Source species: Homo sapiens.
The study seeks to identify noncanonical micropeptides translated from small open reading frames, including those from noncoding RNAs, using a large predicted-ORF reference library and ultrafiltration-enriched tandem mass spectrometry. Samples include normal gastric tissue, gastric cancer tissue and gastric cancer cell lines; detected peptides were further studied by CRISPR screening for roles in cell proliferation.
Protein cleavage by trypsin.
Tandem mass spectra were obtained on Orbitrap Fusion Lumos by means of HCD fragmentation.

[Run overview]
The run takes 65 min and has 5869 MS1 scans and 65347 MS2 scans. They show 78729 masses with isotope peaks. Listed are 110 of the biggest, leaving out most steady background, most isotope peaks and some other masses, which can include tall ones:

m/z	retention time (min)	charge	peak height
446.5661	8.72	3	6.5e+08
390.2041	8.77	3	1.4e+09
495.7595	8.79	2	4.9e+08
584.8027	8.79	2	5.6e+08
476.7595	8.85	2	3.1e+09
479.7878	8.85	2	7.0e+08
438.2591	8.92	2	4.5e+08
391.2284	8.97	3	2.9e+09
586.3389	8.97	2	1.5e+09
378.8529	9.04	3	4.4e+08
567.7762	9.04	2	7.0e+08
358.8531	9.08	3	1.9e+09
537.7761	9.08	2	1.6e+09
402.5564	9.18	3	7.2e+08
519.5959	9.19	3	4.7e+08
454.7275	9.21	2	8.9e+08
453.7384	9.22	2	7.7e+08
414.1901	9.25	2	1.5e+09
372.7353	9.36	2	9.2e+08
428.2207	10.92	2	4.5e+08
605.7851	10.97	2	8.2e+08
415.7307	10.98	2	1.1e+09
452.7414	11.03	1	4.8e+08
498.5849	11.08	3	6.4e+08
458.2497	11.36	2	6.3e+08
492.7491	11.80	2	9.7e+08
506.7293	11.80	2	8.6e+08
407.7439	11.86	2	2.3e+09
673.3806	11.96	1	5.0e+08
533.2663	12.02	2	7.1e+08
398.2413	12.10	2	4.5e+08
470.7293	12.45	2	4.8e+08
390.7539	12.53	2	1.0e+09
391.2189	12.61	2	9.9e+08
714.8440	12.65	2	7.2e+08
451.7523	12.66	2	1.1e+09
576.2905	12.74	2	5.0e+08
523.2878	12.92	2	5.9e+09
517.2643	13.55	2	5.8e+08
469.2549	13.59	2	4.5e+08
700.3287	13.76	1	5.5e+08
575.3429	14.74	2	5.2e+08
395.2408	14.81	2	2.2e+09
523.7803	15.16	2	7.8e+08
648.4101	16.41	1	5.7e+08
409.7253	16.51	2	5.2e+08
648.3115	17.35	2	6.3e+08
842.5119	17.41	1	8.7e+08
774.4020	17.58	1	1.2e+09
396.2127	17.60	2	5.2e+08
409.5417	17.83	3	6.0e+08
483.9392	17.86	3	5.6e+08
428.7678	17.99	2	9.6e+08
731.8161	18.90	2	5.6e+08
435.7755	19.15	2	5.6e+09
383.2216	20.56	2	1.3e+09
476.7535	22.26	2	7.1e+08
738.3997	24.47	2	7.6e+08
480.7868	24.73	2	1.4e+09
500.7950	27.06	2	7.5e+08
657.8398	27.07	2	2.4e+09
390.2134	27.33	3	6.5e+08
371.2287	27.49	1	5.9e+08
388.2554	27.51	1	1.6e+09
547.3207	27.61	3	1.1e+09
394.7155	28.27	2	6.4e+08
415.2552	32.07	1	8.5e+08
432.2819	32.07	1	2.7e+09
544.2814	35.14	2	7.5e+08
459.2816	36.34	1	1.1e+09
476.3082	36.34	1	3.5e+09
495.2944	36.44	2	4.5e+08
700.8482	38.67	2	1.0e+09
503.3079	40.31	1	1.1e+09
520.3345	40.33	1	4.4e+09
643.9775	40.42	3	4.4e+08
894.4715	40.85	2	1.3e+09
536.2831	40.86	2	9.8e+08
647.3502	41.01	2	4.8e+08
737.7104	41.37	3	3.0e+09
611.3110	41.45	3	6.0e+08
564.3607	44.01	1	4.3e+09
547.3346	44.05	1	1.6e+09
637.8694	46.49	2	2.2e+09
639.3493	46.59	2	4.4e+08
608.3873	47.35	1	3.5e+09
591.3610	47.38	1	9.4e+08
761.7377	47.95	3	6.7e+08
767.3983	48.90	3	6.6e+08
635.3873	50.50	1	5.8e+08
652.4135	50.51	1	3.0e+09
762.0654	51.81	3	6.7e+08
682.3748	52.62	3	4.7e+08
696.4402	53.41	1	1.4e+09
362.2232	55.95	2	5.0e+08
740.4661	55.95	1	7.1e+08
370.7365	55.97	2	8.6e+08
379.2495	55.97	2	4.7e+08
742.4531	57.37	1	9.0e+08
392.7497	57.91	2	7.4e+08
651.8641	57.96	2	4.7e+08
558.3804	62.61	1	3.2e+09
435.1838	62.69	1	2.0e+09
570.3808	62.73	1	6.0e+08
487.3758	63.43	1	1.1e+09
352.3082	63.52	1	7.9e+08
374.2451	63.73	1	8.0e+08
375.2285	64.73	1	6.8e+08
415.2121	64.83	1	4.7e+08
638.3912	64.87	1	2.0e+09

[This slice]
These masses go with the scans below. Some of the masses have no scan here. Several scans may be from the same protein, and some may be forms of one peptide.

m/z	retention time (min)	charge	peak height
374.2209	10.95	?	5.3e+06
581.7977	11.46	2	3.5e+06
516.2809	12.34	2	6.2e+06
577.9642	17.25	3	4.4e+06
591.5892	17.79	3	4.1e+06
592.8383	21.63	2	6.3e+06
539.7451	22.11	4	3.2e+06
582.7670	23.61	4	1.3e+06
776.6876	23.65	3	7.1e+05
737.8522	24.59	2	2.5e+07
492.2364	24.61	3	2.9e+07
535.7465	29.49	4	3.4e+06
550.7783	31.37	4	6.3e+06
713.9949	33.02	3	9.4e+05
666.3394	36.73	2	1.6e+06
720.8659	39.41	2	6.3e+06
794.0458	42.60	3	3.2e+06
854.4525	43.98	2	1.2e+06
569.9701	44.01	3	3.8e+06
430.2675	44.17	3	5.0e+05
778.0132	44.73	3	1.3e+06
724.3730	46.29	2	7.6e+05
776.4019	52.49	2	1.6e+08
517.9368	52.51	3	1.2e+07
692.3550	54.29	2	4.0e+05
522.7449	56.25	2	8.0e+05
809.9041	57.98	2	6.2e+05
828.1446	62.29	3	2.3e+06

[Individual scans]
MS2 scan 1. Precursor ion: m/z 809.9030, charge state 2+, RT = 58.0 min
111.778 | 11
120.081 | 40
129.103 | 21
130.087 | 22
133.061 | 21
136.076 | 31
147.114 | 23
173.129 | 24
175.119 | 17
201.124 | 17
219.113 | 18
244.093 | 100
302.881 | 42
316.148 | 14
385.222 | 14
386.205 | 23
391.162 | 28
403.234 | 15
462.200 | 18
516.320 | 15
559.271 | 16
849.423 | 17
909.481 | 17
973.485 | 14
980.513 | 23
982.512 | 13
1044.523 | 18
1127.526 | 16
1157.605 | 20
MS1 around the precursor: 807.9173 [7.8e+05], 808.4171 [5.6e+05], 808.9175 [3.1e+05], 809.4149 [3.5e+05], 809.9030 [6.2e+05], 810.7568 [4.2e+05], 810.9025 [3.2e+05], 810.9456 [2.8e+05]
Explained peaks: y1 +K (147.114), y3 +QQ (403.234), y4 +I (516.320), y7 +M[Oxidation]YF (973.485), y8 +A (1044.523), y9 +L (1157.605), b2 +DQ (244.093), b3 +F (391.162), b4 +A (462.200), y1-H2O (129.103), y1-NH3 (130.087), y3-H2O (385.222), y3-NH3 (386.205), y7-CH4SO (909.481), internal FA (219.113), F immonium (120.081), Y immonium (136.076)
Hits:
1) DQFALAM[Oxidation]YFIQQK: 99%
From: Epidermal growth factor receptor substrate 15-like 1 (EPS15L1, Q9UBC2)

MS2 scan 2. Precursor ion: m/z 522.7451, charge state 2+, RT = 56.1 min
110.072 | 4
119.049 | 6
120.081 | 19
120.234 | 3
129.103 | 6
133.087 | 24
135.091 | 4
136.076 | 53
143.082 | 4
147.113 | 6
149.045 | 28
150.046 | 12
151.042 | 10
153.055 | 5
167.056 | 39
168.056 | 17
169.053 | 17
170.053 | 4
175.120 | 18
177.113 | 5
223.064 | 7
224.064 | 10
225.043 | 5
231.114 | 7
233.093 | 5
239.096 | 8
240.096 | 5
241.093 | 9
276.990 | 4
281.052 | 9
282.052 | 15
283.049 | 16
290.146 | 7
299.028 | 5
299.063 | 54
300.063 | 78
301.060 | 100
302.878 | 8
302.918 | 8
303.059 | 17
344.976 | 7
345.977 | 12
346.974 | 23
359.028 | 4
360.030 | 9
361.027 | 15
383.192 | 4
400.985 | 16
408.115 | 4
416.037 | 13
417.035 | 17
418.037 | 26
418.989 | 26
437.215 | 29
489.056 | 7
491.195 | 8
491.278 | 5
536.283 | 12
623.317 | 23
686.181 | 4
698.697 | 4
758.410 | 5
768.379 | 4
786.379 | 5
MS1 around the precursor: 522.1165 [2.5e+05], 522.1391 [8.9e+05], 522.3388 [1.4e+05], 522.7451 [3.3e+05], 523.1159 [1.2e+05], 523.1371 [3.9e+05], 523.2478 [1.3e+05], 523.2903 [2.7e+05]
Explained peaks: y1 +R (175.120), y2 +D (290.146), y3 +F (437.215), y4 +V (536.283), y5 +S (623.317), y6 +Y (786.379), b4-H2O (491.195), a2 (231.114), F immonium (120.081), Y immonium (136.076)
Hits:
1) [Gln->pyro-Glu]-QFYSVFDR: 99%
From: Cathepsin E (CTSE, P14091)

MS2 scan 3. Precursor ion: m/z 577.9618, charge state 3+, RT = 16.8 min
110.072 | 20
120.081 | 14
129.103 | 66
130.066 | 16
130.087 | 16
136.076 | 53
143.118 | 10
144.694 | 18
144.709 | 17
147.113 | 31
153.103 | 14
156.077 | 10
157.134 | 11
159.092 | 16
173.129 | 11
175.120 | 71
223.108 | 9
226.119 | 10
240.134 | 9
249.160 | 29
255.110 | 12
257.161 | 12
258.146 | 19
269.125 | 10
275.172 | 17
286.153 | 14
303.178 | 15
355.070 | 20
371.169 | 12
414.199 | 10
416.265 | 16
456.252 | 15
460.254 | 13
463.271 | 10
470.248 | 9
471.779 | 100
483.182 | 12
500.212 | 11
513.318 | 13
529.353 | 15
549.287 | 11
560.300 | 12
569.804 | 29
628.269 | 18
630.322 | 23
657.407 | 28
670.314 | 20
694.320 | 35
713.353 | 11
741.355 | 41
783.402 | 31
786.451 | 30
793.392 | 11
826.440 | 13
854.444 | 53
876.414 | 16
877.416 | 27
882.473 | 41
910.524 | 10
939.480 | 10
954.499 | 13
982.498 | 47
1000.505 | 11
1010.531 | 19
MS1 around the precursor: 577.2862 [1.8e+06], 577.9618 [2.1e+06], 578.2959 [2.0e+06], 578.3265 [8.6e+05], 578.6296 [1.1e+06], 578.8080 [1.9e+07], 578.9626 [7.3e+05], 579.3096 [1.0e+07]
Explained peaks: y1 +K (147.113), y3 +AG (275.172), y5 +AN (460.254), y7 +SM[Oxidation] (694.320), y8 +V (793.392), b8 (939.480), b8^2+ (470.248), y1-H2O (129.103), y1-NH3 (130.087), y3-H2O (257.161), y3-NH3 (258.146), y7-CH4SO (630.322), H immonium (110.072), Y immonium (136.076), W immonium (159.092)
Hits:
1) LKHYGPGWVSM[Oxidation]ANAGK: 90%
From: Peptidyl-prolyl cis-trans isomerase B (PPIB, P23284)

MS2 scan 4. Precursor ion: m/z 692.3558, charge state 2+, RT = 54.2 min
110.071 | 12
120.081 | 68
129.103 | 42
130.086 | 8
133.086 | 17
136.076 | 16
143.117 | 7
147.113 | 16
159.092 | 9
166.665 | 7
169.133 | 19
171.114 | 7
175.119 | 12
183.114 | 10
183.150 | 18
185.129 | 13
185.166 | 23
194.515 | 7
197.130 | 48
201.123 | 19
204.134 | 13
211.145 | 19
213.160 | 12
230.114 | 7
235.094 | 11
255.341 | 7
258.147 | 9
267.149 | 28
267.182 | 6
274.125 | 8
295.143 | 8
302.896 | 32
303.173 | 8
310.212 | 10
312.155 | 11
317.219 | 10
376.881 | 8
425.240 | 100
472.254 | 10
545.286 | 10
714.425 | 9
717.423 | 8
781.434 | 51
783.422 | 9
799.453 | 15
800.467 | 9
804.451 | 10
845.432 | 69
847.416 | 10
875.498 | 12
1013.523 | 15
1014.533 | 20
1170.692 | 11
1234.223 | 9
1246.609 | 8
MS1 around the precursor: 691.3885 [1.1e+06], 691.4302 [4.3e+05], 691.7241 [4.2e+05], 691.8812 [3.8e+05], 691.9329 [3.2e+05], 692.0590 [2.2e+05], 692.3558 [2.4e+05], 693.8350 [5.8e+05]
Explained peaks: nothing assigned
Hits: unknown

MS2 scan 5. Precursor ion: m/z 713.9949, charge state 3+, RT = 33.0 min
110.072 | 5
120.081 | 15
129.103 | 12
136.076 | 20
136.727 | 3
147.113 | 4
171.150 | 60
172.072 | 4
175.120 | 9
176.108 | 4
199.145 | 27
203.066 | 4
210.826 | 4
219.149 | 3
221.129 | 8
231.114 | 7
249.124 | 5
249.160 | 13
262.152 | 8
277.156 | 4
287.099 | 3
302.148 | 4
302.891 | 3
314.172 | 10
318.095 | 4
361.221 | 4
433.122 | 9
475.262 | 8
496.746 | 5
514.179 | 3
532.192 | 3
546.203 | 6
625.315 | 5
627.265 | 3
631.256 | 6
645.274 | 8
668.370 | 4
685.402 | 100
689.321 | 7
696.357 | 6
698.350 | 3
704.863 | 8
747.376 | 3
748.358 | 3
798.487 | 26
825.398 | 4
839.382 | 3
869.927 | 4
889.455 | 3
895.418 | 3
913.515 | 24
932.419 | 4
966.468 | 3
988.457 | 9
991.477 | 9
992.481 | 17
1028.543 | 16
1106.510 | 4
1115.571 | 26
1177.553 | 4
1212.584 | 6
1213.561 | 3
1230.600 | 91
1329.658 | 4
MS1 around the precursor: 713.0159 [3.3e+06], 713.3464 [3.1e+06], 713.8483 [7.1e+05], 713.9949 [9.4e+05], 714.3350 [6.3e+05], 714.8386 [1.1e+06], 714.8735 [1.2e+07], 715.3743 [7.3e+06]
Explained peaks: y1 +R (175.120), y5 (625.315), y6 +A (696.357), y7 +E (825.398), y8 +Y (988.457), y14^2+ (839.382), y16^2+ +GE (932.419), b2 +YL (277.156), y10-NH3 (1212.584), a2 (249.160), H immonium (110.072), F immonium (120.081), Y immonium (136.076)
Hits:
1) YLGEFGEDQIYEAHQQGR: 90%
From: Marginal zone B- and B1-cell-specific protein (MZB1, Q8WU39)

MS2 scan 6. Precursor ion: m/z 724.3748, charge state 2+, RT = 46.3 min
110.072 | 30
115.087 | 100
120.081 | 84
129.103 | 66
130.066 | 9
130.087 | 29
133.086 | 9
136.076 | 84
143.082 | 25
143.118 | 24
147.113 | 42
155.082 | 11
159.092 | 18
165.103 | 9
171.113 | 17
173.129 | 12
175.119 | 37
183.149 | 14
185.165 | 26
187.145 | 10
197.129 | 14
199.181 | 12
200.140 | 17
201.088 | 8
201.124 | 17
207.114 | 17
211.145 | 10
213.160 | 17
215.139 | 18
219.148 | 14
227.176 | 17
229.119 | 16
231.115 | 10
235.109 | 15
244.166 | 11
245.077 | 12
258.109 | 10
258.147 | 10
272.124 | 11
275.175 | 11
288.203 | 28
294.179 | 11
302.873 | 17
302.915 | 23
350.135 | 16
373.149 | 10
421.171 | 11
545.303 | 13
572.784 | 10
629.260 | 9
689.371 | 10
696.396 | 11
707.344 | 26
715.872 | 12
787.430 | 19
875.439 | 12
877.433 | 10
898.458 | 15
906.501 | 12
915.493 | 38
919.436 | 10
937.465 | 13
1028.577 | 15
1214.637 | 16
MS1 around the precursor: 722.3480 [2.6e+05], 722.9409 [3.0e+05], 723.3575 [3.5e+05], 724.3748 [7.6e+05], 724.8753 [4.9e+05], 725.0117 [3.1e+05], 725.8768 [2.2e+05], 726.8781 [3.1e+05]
Explained peaks: nothing assigned
Hits: no confident match
Some peaks fit a peptide that may have been co-isolated: YADALQEIIQER (2+), giving y1 (175.119), b2 (235.109), b3 (350.135), b4 (421.171), y4 (545.303), y6 (787.430), y7 (915.493), y8 (1028.577), y10 (1214.637)

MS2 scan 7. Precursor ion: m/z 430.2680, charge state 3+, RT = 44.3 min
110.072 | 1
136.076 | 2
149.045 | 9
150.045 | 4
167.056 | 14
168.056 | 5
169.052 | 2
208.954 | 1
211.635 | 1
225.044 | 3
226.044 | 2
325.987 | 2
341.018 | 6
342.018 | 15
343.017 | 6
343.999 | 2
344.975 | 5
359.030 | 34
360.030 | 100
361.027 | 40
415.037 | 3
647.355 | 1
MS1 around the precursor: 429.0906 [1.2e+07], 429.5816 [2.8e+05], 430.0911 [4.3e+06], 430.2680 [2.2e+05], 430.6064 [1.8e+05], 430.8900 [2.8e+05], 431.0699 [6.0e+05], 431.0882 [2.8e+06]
Explained peaks: nothing assigned
Hits: no peptide assigned

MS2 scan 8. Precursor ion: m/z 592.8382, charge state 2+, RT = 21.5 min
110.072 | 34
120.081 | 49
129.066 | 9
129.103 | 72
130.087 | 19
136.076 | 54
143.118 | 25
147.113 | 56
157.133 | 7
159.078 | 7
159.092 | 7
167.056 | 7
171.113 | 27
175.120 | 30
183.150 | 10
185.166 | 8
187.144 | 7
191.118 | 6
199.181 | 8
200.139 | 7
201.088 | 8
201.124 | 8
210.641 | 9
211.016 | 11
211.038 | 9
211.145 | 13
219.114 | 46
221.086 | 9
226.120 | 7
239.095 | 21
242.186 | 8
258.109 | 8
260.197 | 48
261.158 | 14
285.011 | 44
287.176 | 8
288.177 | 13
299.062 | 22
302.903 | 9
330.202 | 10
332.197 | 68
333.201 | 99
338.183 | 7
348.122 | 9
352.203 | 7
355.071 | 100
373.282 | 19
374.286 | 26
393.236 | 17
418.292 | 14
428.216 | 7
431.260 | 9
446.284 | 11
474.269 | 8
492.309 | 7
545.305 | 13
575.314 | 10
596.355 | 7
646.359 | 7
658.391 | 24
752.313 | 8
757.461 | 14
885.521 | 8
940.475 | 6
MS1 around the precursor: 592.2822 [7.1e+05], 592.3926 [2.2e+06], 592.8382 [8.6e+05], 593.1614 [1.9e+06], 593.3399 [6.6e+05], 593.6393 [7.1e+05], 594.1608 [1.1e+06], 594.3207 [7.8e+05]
Explained peaks: y1 +K (147.113), y2 +N (261.158), y4 +AV (431.260), y5 +N (545.305), y6 +L (658.391), y7 +V (757.461), y8 +Q (885.521), b2 +VA (171.113), b4 +EQ (428.216), y1-H2O (129.103), y1-NH3 (130.087), a2 (143.118)
Hits:
1) VAEQVLNAVNK: 99%
From: Retinoid-inducible serine carboxypeptidase (SCPEP1, Q9HB40)

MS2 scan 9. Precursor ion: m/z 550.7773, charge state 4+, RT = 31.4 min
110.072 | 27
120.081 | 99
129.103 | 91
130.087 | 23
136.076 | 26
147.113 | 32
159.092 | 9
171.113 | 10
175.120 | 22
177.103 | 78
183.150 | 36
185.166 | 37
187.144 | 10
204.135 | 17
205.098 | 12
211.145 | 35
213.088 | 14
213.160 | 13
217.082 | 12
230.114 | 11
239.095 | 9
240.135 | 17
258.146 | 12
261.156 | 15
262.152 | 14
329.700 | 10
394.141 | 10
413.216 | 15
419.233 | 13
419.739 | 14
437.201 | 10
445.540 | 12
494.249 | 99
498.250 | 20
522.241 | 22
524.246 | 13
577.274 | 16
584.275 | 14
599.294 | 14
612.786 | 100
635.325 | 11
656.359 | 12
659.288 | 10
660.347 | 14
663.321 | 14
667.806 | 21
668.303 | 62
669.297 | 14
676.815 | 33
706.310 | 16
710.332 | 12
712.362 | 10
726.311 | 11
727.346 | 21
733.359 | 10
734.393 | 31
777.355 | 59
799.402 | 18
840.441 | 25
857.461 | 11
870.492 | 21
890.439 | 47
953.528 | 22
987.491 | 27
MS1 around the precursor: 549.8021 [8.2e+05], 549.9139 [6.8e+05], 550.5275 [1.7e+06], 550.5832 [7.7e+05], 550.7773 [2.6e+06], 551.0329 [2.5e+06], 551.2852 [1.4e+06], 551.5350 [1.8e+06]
Explained peaks: y1 +K (147.113), y2 +G (204.135), y3 +G (261.156), y10^2+ (498.250), y12^2+ +GD (584.275), y13^2+ +G (612.786), y14^2+ +Q (676.815), y15^2+ +I (733.359), b2 +VI (213.160), b6 (734.393), y1-H2O (129.103), y1-NH3 (130.087), y14-H2O^2+ (667.806), y14-NH3^2+ (668.303), a2 (185.166), internal DFM (394.141), internal KDFM (522.241), F immonium (120.081)
Hits:
1) VIKDFMIQGGDFTRGDGTGGK picked at isotope +1: 90%
From: Peptidyl-prolyl cis-trans isomerase B (PPIB, P23284)

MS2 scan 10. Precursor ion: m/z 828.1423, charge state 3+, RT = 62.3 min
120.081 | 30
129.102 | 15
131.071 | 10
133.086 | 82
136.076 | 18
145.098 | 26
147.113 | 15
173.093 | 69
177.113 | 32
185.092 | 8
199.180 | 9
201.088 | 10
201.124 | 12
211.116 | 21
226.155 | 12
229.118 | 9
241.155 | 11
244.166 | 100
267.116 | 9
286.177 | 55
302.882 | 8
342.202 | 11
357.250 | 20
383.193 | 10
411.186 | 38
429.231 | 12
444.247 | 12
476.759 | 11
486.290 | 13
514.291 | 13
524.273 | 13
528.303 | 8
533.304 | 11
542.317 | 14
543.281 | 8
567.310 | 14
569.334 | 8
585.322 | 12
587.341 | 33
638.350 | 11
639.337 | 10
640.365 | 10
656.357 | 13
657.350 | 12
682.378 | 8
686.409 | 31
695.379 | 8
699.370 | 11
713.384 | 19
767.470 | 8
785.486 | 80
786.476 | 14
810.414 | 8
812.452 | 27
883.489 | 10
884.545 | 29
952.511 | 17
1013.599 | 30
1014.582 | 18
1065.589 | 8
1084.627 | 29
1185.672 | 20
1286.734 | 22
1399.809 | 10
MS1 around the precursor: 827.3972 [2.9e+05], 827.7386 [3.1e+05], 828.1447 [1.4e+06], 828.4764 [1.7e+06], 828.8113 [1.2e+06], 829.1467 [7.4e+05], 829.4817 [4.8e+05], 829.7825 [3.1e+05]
Explained peaks: y1 +K (147.113), y2 +P (244.166), y3 +I (357.250), y4 +E (486.290), y5 +T (587.341), y6 +V (686.409), y7 +V (785.486), y8 +V (884.545), y9 +E (1013.599), y10 +A (1084.627), y11 +T (1185.672), y12 +T (1286.734), y13 +L (1399.809), b2 +TA (173.093), b3 +L (286.177), b5 +LD (514.291), b6 +A (585.322), b7 +A (656.357), b8 +G (713.384), b9 +V (812.452), b10 +A (883.489), y1-H2O (129.102), y2-H2O (226.155), y5-H2O (569.334), y7-H2O (767.470), b6-H2O (567.310), b7-H2O (638.350), b8-H2O (695.379), b11-H2O (952.511), b12-H2O (1065.589), a2 (145.098), internal AE (201.088), internal SL (201.124), internal LD (229.118), internal LLD (342.202)
Hits:
1) TALLDAAGVASLLTTAEVVVTEIPK: 99%
From: 60 kDa heat shock protein, mitochondrial (HSPD1, P10809)

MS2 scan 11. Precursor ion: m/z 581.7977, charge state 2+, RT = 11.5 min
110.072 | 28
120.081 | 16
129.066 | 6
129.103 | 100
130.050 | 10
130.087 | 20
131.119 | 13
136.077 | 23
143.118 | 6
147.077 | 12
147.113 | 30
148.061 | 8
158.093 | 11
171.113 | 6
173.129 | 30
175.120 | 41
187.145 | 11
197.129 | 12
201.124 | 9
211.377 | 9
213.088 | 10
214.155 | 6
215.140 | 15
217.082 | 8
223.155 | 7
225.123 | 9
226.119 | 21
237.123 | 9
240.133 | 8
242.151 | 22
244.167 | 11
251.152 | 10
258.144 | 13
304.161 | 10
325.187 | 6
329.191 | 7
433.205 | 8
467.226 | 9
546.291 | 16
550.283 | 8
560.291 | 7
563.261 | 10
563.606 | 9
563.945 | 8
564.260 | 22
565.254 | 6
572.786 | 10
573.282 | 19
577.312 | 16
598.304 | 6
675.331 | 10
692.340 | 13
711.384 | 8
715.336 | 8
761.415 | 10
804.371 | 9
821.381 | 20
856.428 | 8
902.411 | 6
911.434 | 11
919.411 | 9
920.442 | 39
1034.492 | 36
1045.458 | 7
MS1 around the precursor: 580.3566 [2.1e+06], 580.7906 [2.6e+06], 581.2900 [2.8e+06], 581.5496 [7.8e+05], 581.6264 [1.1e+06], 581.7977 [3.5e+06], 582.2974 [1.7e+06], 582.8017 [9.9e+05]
Explained peaks: y1 +R (175.120), y3 +GP (329.191), y5 +FT (577.312), y6 +D (692.340), y7 +E (821.381), y8 +V (920.442), y9 +N (1034.492), y1-NH3 (158.093), y5-NH3 (560.291), b2-NH3 (226.119), b3-NH3 (325.187), b6-H2O (715.336), precursor-H2O^2+ (572.786), precursor-NH3^2+ (573.282), F immonium (120.081)
Hits:
1) KNVEDFTGPR: 99%
From: Signal peptidase complex subunit 3 (SPCS3, P61009)

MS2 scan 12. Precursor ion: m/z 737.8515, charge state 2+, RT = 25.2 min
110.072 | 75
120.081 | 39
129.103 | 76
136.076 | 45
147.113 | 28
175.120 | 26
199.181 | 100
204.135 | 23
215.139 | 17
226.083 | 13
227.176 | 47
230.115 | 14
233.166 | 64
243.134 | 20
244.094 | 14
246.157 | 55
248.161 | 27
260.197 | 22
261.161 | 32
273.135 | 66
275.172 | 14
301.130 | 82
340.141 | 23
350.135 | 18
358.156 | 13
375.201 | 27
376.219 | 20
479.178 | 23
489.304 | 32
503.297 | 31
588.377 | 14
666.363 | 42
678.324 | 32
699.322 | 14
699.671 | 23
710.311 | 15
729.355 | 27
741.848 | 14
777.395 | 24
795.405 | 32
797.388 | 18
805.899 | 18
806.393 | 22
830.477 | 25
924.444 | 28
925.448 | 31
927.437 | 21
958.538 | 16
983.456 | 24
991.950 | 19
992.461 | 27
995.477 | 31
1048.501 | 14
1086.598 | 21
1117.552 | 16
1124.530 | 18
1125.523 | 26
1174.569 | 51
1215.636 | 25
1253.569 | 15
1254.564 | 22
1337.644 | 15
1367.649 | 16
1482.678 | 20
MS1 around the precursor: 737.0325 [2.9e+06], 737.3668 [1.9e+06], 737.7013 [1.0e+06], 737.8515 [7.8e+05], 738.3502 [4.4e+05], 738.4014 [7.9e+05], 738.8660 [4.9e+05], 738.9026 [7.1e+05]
Explained peaks: y1 +K (147.113), y2 +G (204.135), y3 +A (275.172), y7 (678.324), y8 +V (777.395), y11 +PGW (1117.552), y12 +G (1174.569), y13 +Y (1337.644), b2 +HY (301.130), b3 +G (358.156), y1-H2O (129.103), b3-H2O (340.141), b12-H2O (1253.569), a2 (273.135), H immonium (110.072), Y immonium (136.076), b12-H2O isotope (1254.564)
Hits:
1) HYGPGWVSMANAGK: 99%
From: Peptidyl-prolyl cis-trans isomerase B (PPIB, P23284)
Apparently also in the isolation window: FLEQQNQVLQTK (2+), giving y2 (248.161), b2 (261.161), y3 (376.219), y4 (489.304), y5 (588.377), y7 (830.477), y8 (958.538), y9 (1086.598), y10 (1215.636)

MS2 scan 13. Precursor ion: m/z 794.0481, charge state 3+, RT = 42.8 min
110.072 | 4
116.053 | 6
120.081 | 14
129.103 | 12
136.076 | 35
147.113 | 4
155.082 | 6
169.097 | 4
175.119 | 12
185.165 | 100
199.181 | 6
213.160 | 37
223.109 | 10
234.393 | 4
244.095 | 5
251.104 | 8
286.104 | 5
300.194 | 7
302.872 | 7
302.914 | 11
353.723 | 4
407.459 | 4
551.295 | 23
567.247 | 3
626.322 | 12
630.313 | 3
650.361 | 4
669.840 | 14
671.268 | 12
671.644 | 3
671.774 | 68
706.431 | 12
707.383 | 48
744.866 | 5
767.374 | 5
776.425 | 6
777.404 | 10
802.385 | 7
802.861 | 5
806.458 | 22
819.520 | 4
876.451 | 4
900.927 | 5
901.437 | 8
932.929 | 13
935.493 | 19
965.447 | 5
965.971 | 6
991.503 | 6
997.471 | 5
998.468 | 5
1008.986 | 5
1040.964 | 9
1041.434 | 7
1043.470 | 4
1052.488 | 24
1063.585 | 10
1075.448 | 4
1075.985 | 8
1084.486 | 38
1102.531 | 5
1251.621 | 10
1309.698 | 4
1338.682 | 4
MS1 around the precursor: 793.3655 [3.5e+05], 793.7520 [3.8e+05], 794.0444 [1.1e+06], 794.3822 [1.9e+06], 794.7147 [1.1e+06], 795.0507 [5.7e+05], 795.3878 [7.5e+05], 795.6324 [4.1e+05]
Explained peaks: y1 +R (175.119), y5 (551.295), y6 +V (650.361), y7 +G (707.383), y8 +V (806.458), y9 +E (935.493), y10 +K (1063.585), y13^2+ +DYM[Oxidation] (744.866), y14^2+ +D (802.385), y16^2+ +NF (932.929), y17^2+ +E (997.471), y18^2+ +S (1040.964), y19^2+ +S (1084.486), b2 +LV (213.160), b3 +S (300.194), b6 +SEN (630.313), y12-CH4SO (1309.698), y19-CH4SO^2+ (1052.488), y19-NH3^2+ (1075.985), a2 (185.165), internal EN (244.095), F immonium (120.081), Y immonium (136.076)
Hits:
1) LVSSENFDDYM[Oxidation]KEVGVGFATR: 99%
From: Fatty acid-binding protein, adipocyte (FABP4, P15090)

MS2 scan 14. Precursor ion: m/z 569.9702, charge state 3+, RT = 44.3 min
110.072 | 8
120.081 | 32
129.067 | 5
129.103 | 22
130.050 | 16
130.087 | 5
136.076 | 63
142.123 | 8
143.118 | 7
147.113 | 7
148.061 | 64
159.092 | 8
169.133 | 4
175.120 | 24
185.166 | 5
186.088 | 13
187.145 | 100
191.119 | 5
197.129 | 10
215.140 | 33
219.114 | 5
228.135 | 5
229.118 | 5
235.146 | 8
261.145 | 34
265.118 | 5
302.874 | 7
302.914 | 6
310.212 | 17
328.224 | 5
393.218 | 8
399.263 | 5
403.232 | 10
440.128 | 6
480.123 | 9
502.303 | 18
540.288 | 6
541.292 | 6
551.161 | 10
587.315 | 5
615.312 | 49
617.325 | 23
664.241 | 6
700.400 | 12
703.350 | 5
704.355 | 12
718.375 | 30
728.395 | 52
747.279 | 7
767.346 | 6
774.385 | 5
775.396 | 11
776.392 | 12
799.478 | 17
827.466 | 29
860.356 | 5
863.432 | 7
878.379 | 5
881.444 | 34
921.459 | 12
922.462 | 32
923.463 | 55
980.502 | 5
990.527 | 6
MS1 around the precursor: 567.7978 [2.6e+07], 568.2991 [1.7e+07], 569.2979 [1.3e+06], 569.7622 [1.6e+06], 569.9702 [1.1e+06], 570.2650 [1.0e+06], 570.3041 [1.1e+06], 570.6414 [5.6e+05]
Explained peaks: y1 +R (175.120), y3 +LD (403.232), y4 +V (502.303), y5 +D (617.325), y6 +T (718.375), y7 +Y (881.444), y8 +V (980.502), y13^2+ (776.392), b5 (615.312), b6 +L (728.395), b7 +V (827.466), b8 +Y (990.527), y7-H2O (863.432), b3-H2O^2+ (191.119), a5 (587.315), a6 (700.400), Y immonium (136.076)
Hits:
1) RELSELVYTDVLDR: 99%
From: Marginal zone B- and B1-cell-specific protein (MZB1, Q8WU39)

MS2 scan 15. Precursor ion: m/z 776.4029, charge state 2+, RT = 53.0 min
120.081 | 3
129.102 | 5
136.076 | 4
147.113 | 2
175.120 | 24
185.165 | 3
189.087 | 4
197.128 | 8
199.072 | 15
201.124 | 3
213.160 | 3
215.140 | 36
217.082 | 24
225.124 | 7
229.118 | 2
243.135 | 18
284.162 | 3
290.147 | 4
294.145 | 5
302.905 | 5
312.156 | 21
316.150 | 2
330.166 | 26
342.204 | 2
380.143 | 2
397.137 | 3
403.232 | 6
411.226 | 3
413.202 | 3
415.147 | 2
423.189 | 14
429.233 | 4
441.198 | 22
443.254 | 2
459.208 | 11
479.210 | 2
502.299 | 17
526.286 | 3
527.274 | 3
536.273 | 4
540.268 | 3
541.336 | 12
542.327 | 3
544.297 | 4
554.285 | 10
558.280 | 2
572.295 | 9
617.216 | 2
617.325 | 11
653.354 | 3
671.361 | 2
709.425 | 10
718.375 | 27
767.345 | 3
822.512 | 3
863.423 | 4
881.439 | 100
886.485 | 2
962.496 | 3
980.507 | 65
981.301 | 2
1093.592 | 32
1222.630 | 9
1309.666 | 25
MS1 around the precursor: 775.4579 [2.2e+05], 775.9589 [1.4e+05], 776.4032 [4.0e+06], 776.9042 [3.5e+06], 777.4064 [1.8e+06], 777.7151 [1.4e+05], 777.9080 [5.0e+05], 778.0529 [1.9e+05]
Relative to scan 14, this peptide measures about 156.10 Da lighter. Shared peaks include scan 14's y1, y3, y4, y5, y6, y7 and y8. Moved by the same mass: that scan's b5 to 459.208 (b4 here), b6 to 572.295 (b5 here), b7 to 671.361 (b6 here).
Explained peaks: y1 +R (175.120), y2 +D (290.147), y3 +L (403.232), y4 +V (502.299), y5 +D (617.325), y6 +T (718.375), y7 +Y (881.439), y8 +V (980.507), y9 +L (1093.592), y10 +E (1222.630), y11 +S (1309.666), b2 +EL (243.135), b3 +S (330.166), b4 +E (459.208), b5 +L (572.295), b6 +V (671.361), y7-H2O (863.423), y8-H2O (962.496), b2-H2O (225.124), b3-H2O (312.156), b4-H2O (441.198), b5-H2O (554.285), b6-H2O (653.354), a2 (215.140), a5 (544.297), internal LV-CO (185.165), internal SE-CO (189.087), internal SE-H2O (199.072), internal LS (201.124), internal LV (213.160), internal SE (217.082), internal LD (229.118), internal TDV (316.150), internal ELV (342.204), internal YTD (380.143), internal SELV (429.233), internal LSEL (443.254), Y immonium (136.076)
Hits:
1) ELSELVYTDVLDR: 99%
From: Marginal zone B- and B1-cell-specific protein (MZB1, Q8WU39)

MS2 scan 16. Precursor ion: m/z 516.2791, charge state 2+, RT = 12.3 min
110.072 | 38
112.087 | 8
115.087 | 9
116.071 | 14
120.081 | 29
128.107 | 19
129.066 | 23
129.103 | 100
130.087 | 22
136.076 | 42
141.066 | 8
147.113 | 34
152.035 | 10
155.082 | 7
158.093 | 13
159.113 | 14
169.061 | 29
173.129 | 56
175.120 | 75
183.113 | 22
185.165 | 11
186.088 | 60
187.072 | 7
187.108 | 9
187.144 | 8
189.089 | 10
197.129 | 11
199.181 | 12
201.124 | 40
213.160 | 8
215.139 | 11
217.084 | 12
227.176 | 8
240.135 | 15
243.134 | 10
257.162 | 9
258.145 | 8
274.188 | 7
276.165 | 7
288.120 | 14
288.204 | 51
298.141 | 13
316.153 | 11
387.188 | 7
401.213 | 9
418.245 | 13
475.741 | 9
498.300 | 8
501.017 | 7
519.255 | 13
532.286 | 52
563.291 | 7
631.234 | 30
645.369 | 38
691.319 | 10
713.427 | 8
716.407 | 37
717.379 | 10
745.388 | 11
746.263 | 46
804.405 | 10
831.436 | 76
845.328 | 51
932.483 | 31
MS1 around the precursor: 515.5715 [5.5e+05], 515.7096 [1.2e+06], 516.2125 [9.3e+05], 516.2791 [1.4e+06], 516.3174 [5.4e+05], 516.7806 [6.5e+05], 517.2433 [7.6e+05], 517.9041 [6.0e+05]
Explained peaks: y4 (418.245), y5 +N (532.286), y6 +L (645.369), y7 +A (716.407), y8 +D (831.436), y9 +T (932.483), b2 +VT (201.124), b3 +D (316.153), b4 +A (387.188), y4-NH3 (401.213), b2-H2O (183.113), b3-H2O (298.141), a2 (173.129), internal TDA (288.120), R-NH3 immonium (112.087)
Hits:
1) VTDALNATRA: 99%
From: 60 kDa heat shock protein, mitochondrial (HSPD1, P10809)

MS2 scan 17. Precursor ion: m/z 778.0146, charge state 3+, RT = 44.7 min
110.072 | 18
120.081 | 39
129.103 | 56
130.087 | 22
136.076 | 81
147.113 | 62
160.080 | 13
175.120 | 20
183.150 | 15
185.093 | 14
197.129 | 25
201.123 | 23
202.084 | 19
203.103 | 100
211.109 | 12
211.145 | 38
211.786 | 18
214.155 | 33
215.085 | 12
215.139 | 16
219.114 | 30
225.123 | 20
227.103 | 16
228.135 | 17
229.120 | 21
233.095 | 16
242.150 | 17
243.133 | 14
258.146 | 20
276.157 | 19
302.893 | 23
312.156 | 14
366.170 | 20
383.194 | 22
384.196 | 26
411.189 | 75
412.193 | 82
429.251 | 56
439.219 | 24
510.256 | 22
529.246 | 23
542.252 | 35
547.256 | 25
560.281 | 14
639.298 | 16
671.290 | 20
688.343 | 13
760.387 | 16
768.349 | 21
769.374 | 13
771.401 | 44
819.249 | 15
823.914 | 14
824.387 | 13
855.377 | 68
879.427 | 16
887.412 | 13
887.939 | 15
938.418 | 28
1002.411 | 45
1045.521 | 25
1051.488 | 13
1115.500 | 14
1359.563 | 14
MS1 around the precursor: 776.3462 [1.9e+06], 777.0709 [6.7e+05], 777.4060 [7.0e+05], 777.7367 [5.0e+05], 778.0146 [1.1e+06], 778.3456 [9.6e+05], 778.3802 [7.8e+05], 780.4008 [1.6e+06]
Explained peaks: y1 +K (147.113), y2 +E (276.157), y3 +Y (439.219), y4 +A (510.256), y5 +E (639.298), y6 +E (768.349), y7 +S (855.377), y8 +M[Oxidation] (1002.411), y9 +L (1115.500), y11 +DE (1359.563), b2 +MT (233.095), b5 +LSN (547.256), y1-H2O (129.103), y1-NH3 (130.087), y2-H2O (258.146), y3-H2O^2+ (211.109), y8-CH4SO (938.418), y11-H2O^2+ (671.290), b2-H2O (215.085), b5-H2O (529.246), Y immonium (136.076)
Hits:
1) MTLSNPSELDELM[Oxidation]SEEAYEK: 99%
From: Glycine cleavage system H protein, mitochondrial (GCSH, P23434)

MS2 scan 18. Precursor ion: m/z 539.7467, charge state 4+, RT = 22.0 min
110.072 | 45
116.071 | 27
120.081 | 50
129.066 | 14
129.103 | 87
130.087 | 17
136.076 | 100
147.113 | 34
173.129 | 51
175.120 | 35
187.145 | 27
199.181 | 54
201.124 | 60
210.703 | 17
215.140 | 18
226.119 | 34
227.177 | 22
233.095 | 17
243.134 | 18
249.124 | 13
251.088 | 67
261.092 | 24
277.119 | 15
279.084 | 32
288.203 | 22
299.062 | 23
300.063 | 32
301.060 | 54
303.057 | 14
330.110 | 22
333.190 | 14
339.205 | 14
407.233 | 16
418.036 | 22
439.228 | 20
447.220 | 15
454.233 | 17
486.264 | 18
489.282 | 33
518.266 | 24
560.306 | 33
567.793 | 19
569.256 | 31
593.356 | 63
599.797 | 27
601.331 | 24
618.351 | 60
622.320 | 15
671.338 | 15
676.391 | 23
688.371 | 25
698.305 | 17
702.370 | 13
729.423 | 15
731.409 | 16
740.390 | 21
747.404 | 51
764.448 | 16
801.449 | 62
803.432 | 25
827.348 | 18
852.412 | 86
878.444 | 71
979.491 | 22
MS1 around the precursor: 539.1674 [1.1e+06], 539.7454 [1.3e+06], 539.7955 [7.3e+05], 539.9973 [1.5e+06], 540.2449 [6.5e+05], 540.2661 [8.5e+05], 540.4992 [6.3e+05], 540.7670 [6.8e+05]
Explained peaks: y1 +R (175.120), y2 +L (288.203), y5 +PAH (593.356), y6 +M[Oxidation] (740.390), y7^2+ +H (439.228), y9^2+ +SA (518.266), y10^2+ +Y (599.797), b2 +PQ (226.119), b3 +L (339.205), b4 +D (454.233), b5 +D (569.256), b6 +E (698.305), b7 +E (827.348), y6-CH4SO (676.391), y7-CH4SO^2+ (407.233), y9-CH4SO^2+ (486.264), H immonium (110.072), Y immonium (136.076)
Hits:
1) PQLDDEEMYSAHM[Oxidation]PAHLR: 99%
From: Marginal zone B- and B1-cell-specific protein (MZB1, Q8WU39)

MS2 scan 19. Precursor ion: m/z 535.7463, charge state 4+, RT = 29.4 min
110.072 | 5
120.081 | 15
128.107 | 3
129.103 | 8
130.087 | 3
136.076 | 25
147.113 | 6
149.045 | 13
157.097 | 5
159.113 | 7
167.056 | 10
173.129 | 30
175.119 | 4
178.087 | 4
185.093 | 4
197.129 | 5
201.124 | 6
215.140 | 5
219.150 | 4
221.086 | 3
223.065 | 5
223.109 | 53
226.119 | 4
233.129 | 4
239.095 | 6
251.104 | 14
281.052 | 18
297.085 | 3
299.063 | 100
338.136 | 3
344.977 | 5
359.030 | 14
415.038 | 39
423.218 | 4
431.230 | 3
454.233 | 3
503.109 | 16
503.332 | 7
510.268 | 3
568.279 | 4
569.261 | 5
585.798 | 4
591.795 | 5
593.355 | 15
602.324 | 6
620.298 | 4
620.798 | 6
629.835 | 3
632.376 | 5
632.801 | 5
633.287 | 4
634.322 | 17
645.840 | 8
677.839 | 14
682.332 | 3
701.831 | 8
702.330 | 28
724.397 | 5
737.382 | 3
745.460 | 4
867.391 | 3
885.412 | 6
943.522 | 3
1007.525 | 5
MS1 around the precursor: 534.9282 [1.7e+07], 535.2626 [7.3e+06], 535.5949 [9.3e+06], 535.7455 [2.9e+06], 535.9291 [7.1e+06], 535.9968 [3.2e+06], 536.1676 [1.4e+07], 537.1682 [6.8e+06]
Against scan 18, the neutral mass is about 16.00 Da lighter. Recurring here: that scan's b2, b4, b5, y1 and y5. Shifted by that mass, divided by the ion's charge: scan 18's y6 to 724.397, y7^2+ to 431.230, y9^2+ to 510.268, y10^2+ to 591.795.
Explained peaks: y1 +R (175.119), y5 (593.355), y6 +M (724.397), y7^2+ +H (431.230), y9^2+ +SA (510.268), y10^2+ +Y (591.795), b2 +PQ (226.119), b4 +LD (454.233), b5 +D (569.261), H immonium (110.072), Y immonium (136.076)
Hits:
1) PQLDDEEMYSAHMPAHLR: 90%
From: Marginal zone B- and B1-cell-specific protein (MZB1, Q8WU39)

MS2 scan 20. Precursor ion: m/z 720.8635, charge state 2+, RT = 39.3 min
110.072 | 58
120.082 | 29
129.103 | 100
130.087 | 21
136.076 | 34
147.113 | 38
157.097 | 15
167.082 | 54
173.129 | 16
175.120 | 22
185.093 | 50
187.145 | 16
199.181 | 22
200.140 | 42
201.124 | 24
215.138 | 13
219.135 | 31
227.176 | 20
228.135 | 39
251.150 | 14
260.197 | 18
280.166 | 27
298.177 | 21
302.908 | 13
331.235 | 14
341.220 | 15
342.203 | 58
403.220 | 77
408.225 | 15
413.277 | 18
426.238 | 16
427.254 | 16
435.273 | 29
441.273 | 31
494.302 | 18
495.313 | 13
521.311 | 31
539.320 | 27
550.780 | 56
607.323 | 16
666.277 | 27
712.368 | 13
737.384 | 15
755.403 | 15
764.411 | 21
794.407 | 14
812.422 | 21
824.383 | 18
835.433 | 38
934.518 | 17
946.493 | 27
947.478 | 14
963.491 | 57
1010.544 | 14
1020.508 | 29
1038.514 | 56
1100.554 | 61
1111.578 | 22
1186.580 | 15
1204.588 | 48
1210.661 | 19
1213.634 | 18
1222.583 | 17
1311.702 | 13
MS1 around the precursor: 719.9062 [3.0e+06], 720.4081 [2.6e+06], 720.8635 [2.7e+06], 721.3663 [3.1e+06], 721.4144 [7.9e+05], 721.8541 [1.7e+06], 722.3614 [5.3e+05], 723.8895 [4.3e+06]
Explained peaks: y2 +IS (219.135), y4 +PS (403.220), b2 +LT (215.138), b5 +GPG (426.238), b6 +L (539.320), b8 +SE (755.403), b9 +G (812.422), b11 +PE (1038.514), b13 +PS (1222.583), y2-H2O (201.124), b5-H2O (408.225), b6-H2O (521.311), b8-H2O (737.384), b9-H2O (794.407), b11-H2O (1020.508), b13-H2O (1204.588), a2 (187.145), internal PSI-H2O (280.166), internal PSI (298.177)
Hits:
1) LTGPGLSEGPEPSIS: 99%
From: Marginal zone B- and B1-cell-specific protein (MZB1, Q8WU39)

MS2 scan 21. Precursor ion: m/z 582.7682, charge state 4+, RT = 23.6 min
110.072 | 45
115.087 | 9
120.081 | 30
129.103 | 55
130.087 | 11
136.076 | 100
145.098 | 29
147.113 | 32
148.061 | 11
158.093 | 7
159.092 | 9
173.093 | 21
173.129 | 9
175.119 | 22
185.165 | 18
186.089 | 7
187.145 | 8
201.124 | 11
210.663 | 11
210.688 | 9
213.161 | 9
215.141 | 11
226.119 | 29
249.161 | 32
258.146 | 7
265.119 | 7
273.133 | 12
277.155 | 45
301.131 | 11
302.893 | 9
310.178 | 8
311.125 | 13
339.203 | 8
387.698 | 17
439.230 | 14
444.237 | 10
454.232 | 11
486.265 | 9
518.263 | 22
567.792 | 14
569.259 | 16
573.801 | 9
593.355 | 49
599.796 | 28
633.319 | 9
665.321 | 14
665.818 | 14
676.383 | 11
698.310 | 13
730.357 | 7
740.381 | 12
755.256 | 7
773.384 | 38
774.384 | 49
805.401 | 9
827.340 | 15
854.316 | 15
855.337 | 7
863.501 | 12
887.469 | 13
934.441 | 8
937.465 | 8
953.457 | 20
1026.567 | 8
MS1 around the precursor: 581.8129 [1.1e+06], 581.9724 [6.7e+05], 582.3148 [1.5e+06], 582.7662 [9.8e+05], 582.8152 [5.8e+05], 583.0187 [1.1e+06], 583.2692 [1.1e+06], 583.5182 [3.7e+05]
Against scan 18, this peptide measures about 172.09 Da heavier. Shared peaks include that scan's y1, y5, y7^2+, y9^2+ and y10^2+.
Explained peaks: y1 +R (175.119), y5 (593.355), y7^2+ +HM[Oxidation] (439.230), y9^2+ +SA (518.263), y10^2+ +Y (599.796), y11^2+ +M (665.321), b2 +TA (173.093), y1-NH3 (158.093), y9-CH4SO^2+ (486.265), y10-CH4SO^2+ (567.792), y11-CH4SO^2+ (633.319), a2 (145.098), internal PQL (339.203), internal PQLD (454.232), internal PQLDD (569.259), H immonium (110.072), Y immonium (136.076), y11^2+ isotope (665.818)
Hits:
1) TAPQLDDEEMYSAHM[Oxidation]PAHLR: 90%
From: Marginal zone B- and B1-cell-specific protein (MZB1, Q8WU39)

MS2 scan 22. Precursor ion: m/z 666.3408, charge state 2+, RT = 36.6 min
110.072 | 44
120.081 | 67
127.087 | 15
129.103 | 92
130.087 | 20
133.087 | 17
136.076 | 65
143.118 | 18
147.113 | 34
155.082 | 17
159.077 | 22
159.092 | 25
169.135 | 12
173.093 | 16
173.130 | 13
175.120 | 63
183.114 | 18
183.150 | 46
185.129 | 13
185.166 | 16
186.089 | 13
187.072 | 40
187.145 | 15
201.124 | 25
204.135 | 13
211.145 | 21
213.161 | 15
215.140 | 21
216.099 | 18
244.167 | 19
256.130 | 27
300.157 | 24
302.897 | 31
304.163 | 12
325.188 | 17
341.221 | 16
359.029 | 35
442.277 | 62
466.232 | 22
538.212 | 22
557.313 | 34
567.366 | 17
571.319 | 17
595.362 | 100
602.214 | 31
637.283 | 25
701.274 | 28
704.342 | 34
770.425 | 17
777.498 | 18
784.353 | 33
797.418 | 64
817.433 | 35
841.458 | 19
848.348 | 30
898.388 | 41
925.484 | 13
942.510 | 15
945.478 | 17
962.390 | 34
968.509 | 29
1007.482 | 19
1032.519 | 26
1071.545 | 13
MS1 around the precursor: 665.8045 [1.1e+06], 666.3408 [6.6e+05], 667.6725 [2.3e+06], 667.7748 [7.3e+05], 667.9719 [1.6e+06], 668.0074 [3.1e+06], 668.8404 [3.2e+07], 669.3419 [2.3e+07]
Explained peaks: y1 +R (175.120), y4 +GPI (442.277), y5 +N[Deamidated] (557.313), y6 +M[Oxidation] (704.342), y7 +L (817.433), y8 +Q (945.478), y9 +S (1032.519), b2 +DA (187.072), b3 +L (300.157), a2 (159.077)
Hits:
1) DALSQLM[Oxidation]N[Deamidated]GPIR: 99%
From: Retinoid-inducible serine carboxypeptidase (SCPEP1, Q9HB40)

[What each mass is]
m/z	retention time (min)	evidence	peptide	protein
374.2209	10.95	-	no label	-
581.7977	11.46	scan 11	KNVEDFTGPR	SPCS3
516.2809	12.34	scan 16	VTDALNATRA	HSPD1
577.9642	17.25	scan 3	LKHYGPGWVSM[Oxidation]ANAGK	PPIB
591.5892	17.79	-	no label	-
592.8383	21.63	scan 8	VAEQVLNAVNK	SCPEP1
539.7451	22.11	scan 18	PQLDDEEMYSAHM[Oxidation]PAHLR	MZB1
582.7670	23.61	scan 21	TAPQLDDEEMYSAHM[Oxidation]PAHLR	MZB1
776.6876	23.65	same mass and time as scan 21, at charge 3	TAPQLDDEEMYSAHM[Oxidation]PAHLR	MZB1
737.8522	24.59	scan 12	HYGPGWVSMANAGK	PPIB
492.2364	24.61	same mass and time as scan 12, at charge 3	HYGPGWVSMANAGK	PPIB
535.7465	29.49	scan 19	PQLDDEEMYSAHMPAHLR	MZB1
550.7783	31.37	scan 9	VIKDFMIQGGDFTRGDGTGGK picked at isotope +1	PPIB
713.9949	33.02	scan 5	YLGEFGEDQIYEAHQQGR	MZB1
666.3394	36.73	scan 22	DALSQLM[Oxidation]N[Deamidated]GPIR	SCPEP1
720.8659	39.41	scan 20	LTGPGLSEGPEPSIS	MZB1
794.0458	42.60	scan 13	LVSSENFDDYM[Oxidation]KEVGVGFATR	FABP4
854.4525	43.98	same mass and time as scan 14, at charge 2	RELSELVYTDVLDR	MZB1
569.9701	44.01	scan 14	RELSELVYTDVLDR	MZB1
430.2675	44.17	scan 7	no label	-
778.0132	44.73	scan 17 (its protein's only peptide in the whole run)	MTLSNPSELDELM[Oxidation]SEEAYEK	GCSH (rests on one peptide)
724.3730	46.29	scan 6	no label	-
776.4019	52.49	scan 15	ELSELVYTDVLDR	MZB1
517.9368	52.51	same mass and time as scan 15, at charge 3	ELSELVYTDVLDR	MZB1
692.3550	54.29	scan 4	no label	-
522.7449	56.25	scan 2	[Gln->pyro-Glu]-QFYSVFDR	CTSE
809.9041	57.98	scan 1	DQFALAM[Oxidation]YFIQQK	EPS15L1
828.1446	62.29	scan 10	TALLDAAGVASLLTTAEVVVTEIPK	HSPD1

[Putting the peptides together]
- Scans 3, 9 and 12: 3 peptides of Peptidyl-prolyl cis-trans isomerase B (PPIB, P23284). These scans cover residues 96-116 and 130-145 of its 216 residues.
- Scans 5, 14, 15, 18, 19, 20 and 21: 6 peptides of Marginal zone B- and B1-cell-specific protein (MZB1, Q8WU39). These scans cover residues 30-49, 80-93, 113-127 and 146-163 of its 189 residues.
- Scans 8 and 22: 2 peptides of Retinoid-inducible serine carboxypeptidase (SCPEP1, Q9HB40). These scans cover residues 233-243 and 307-318 of its 452 residues.
- Scans 10 and 16: 2 peptides of 60 kDa heat shock protein, mitochondrial (HSPD1, P10809). These scans cover residues 421-430 and 527-551 of its 573 residues.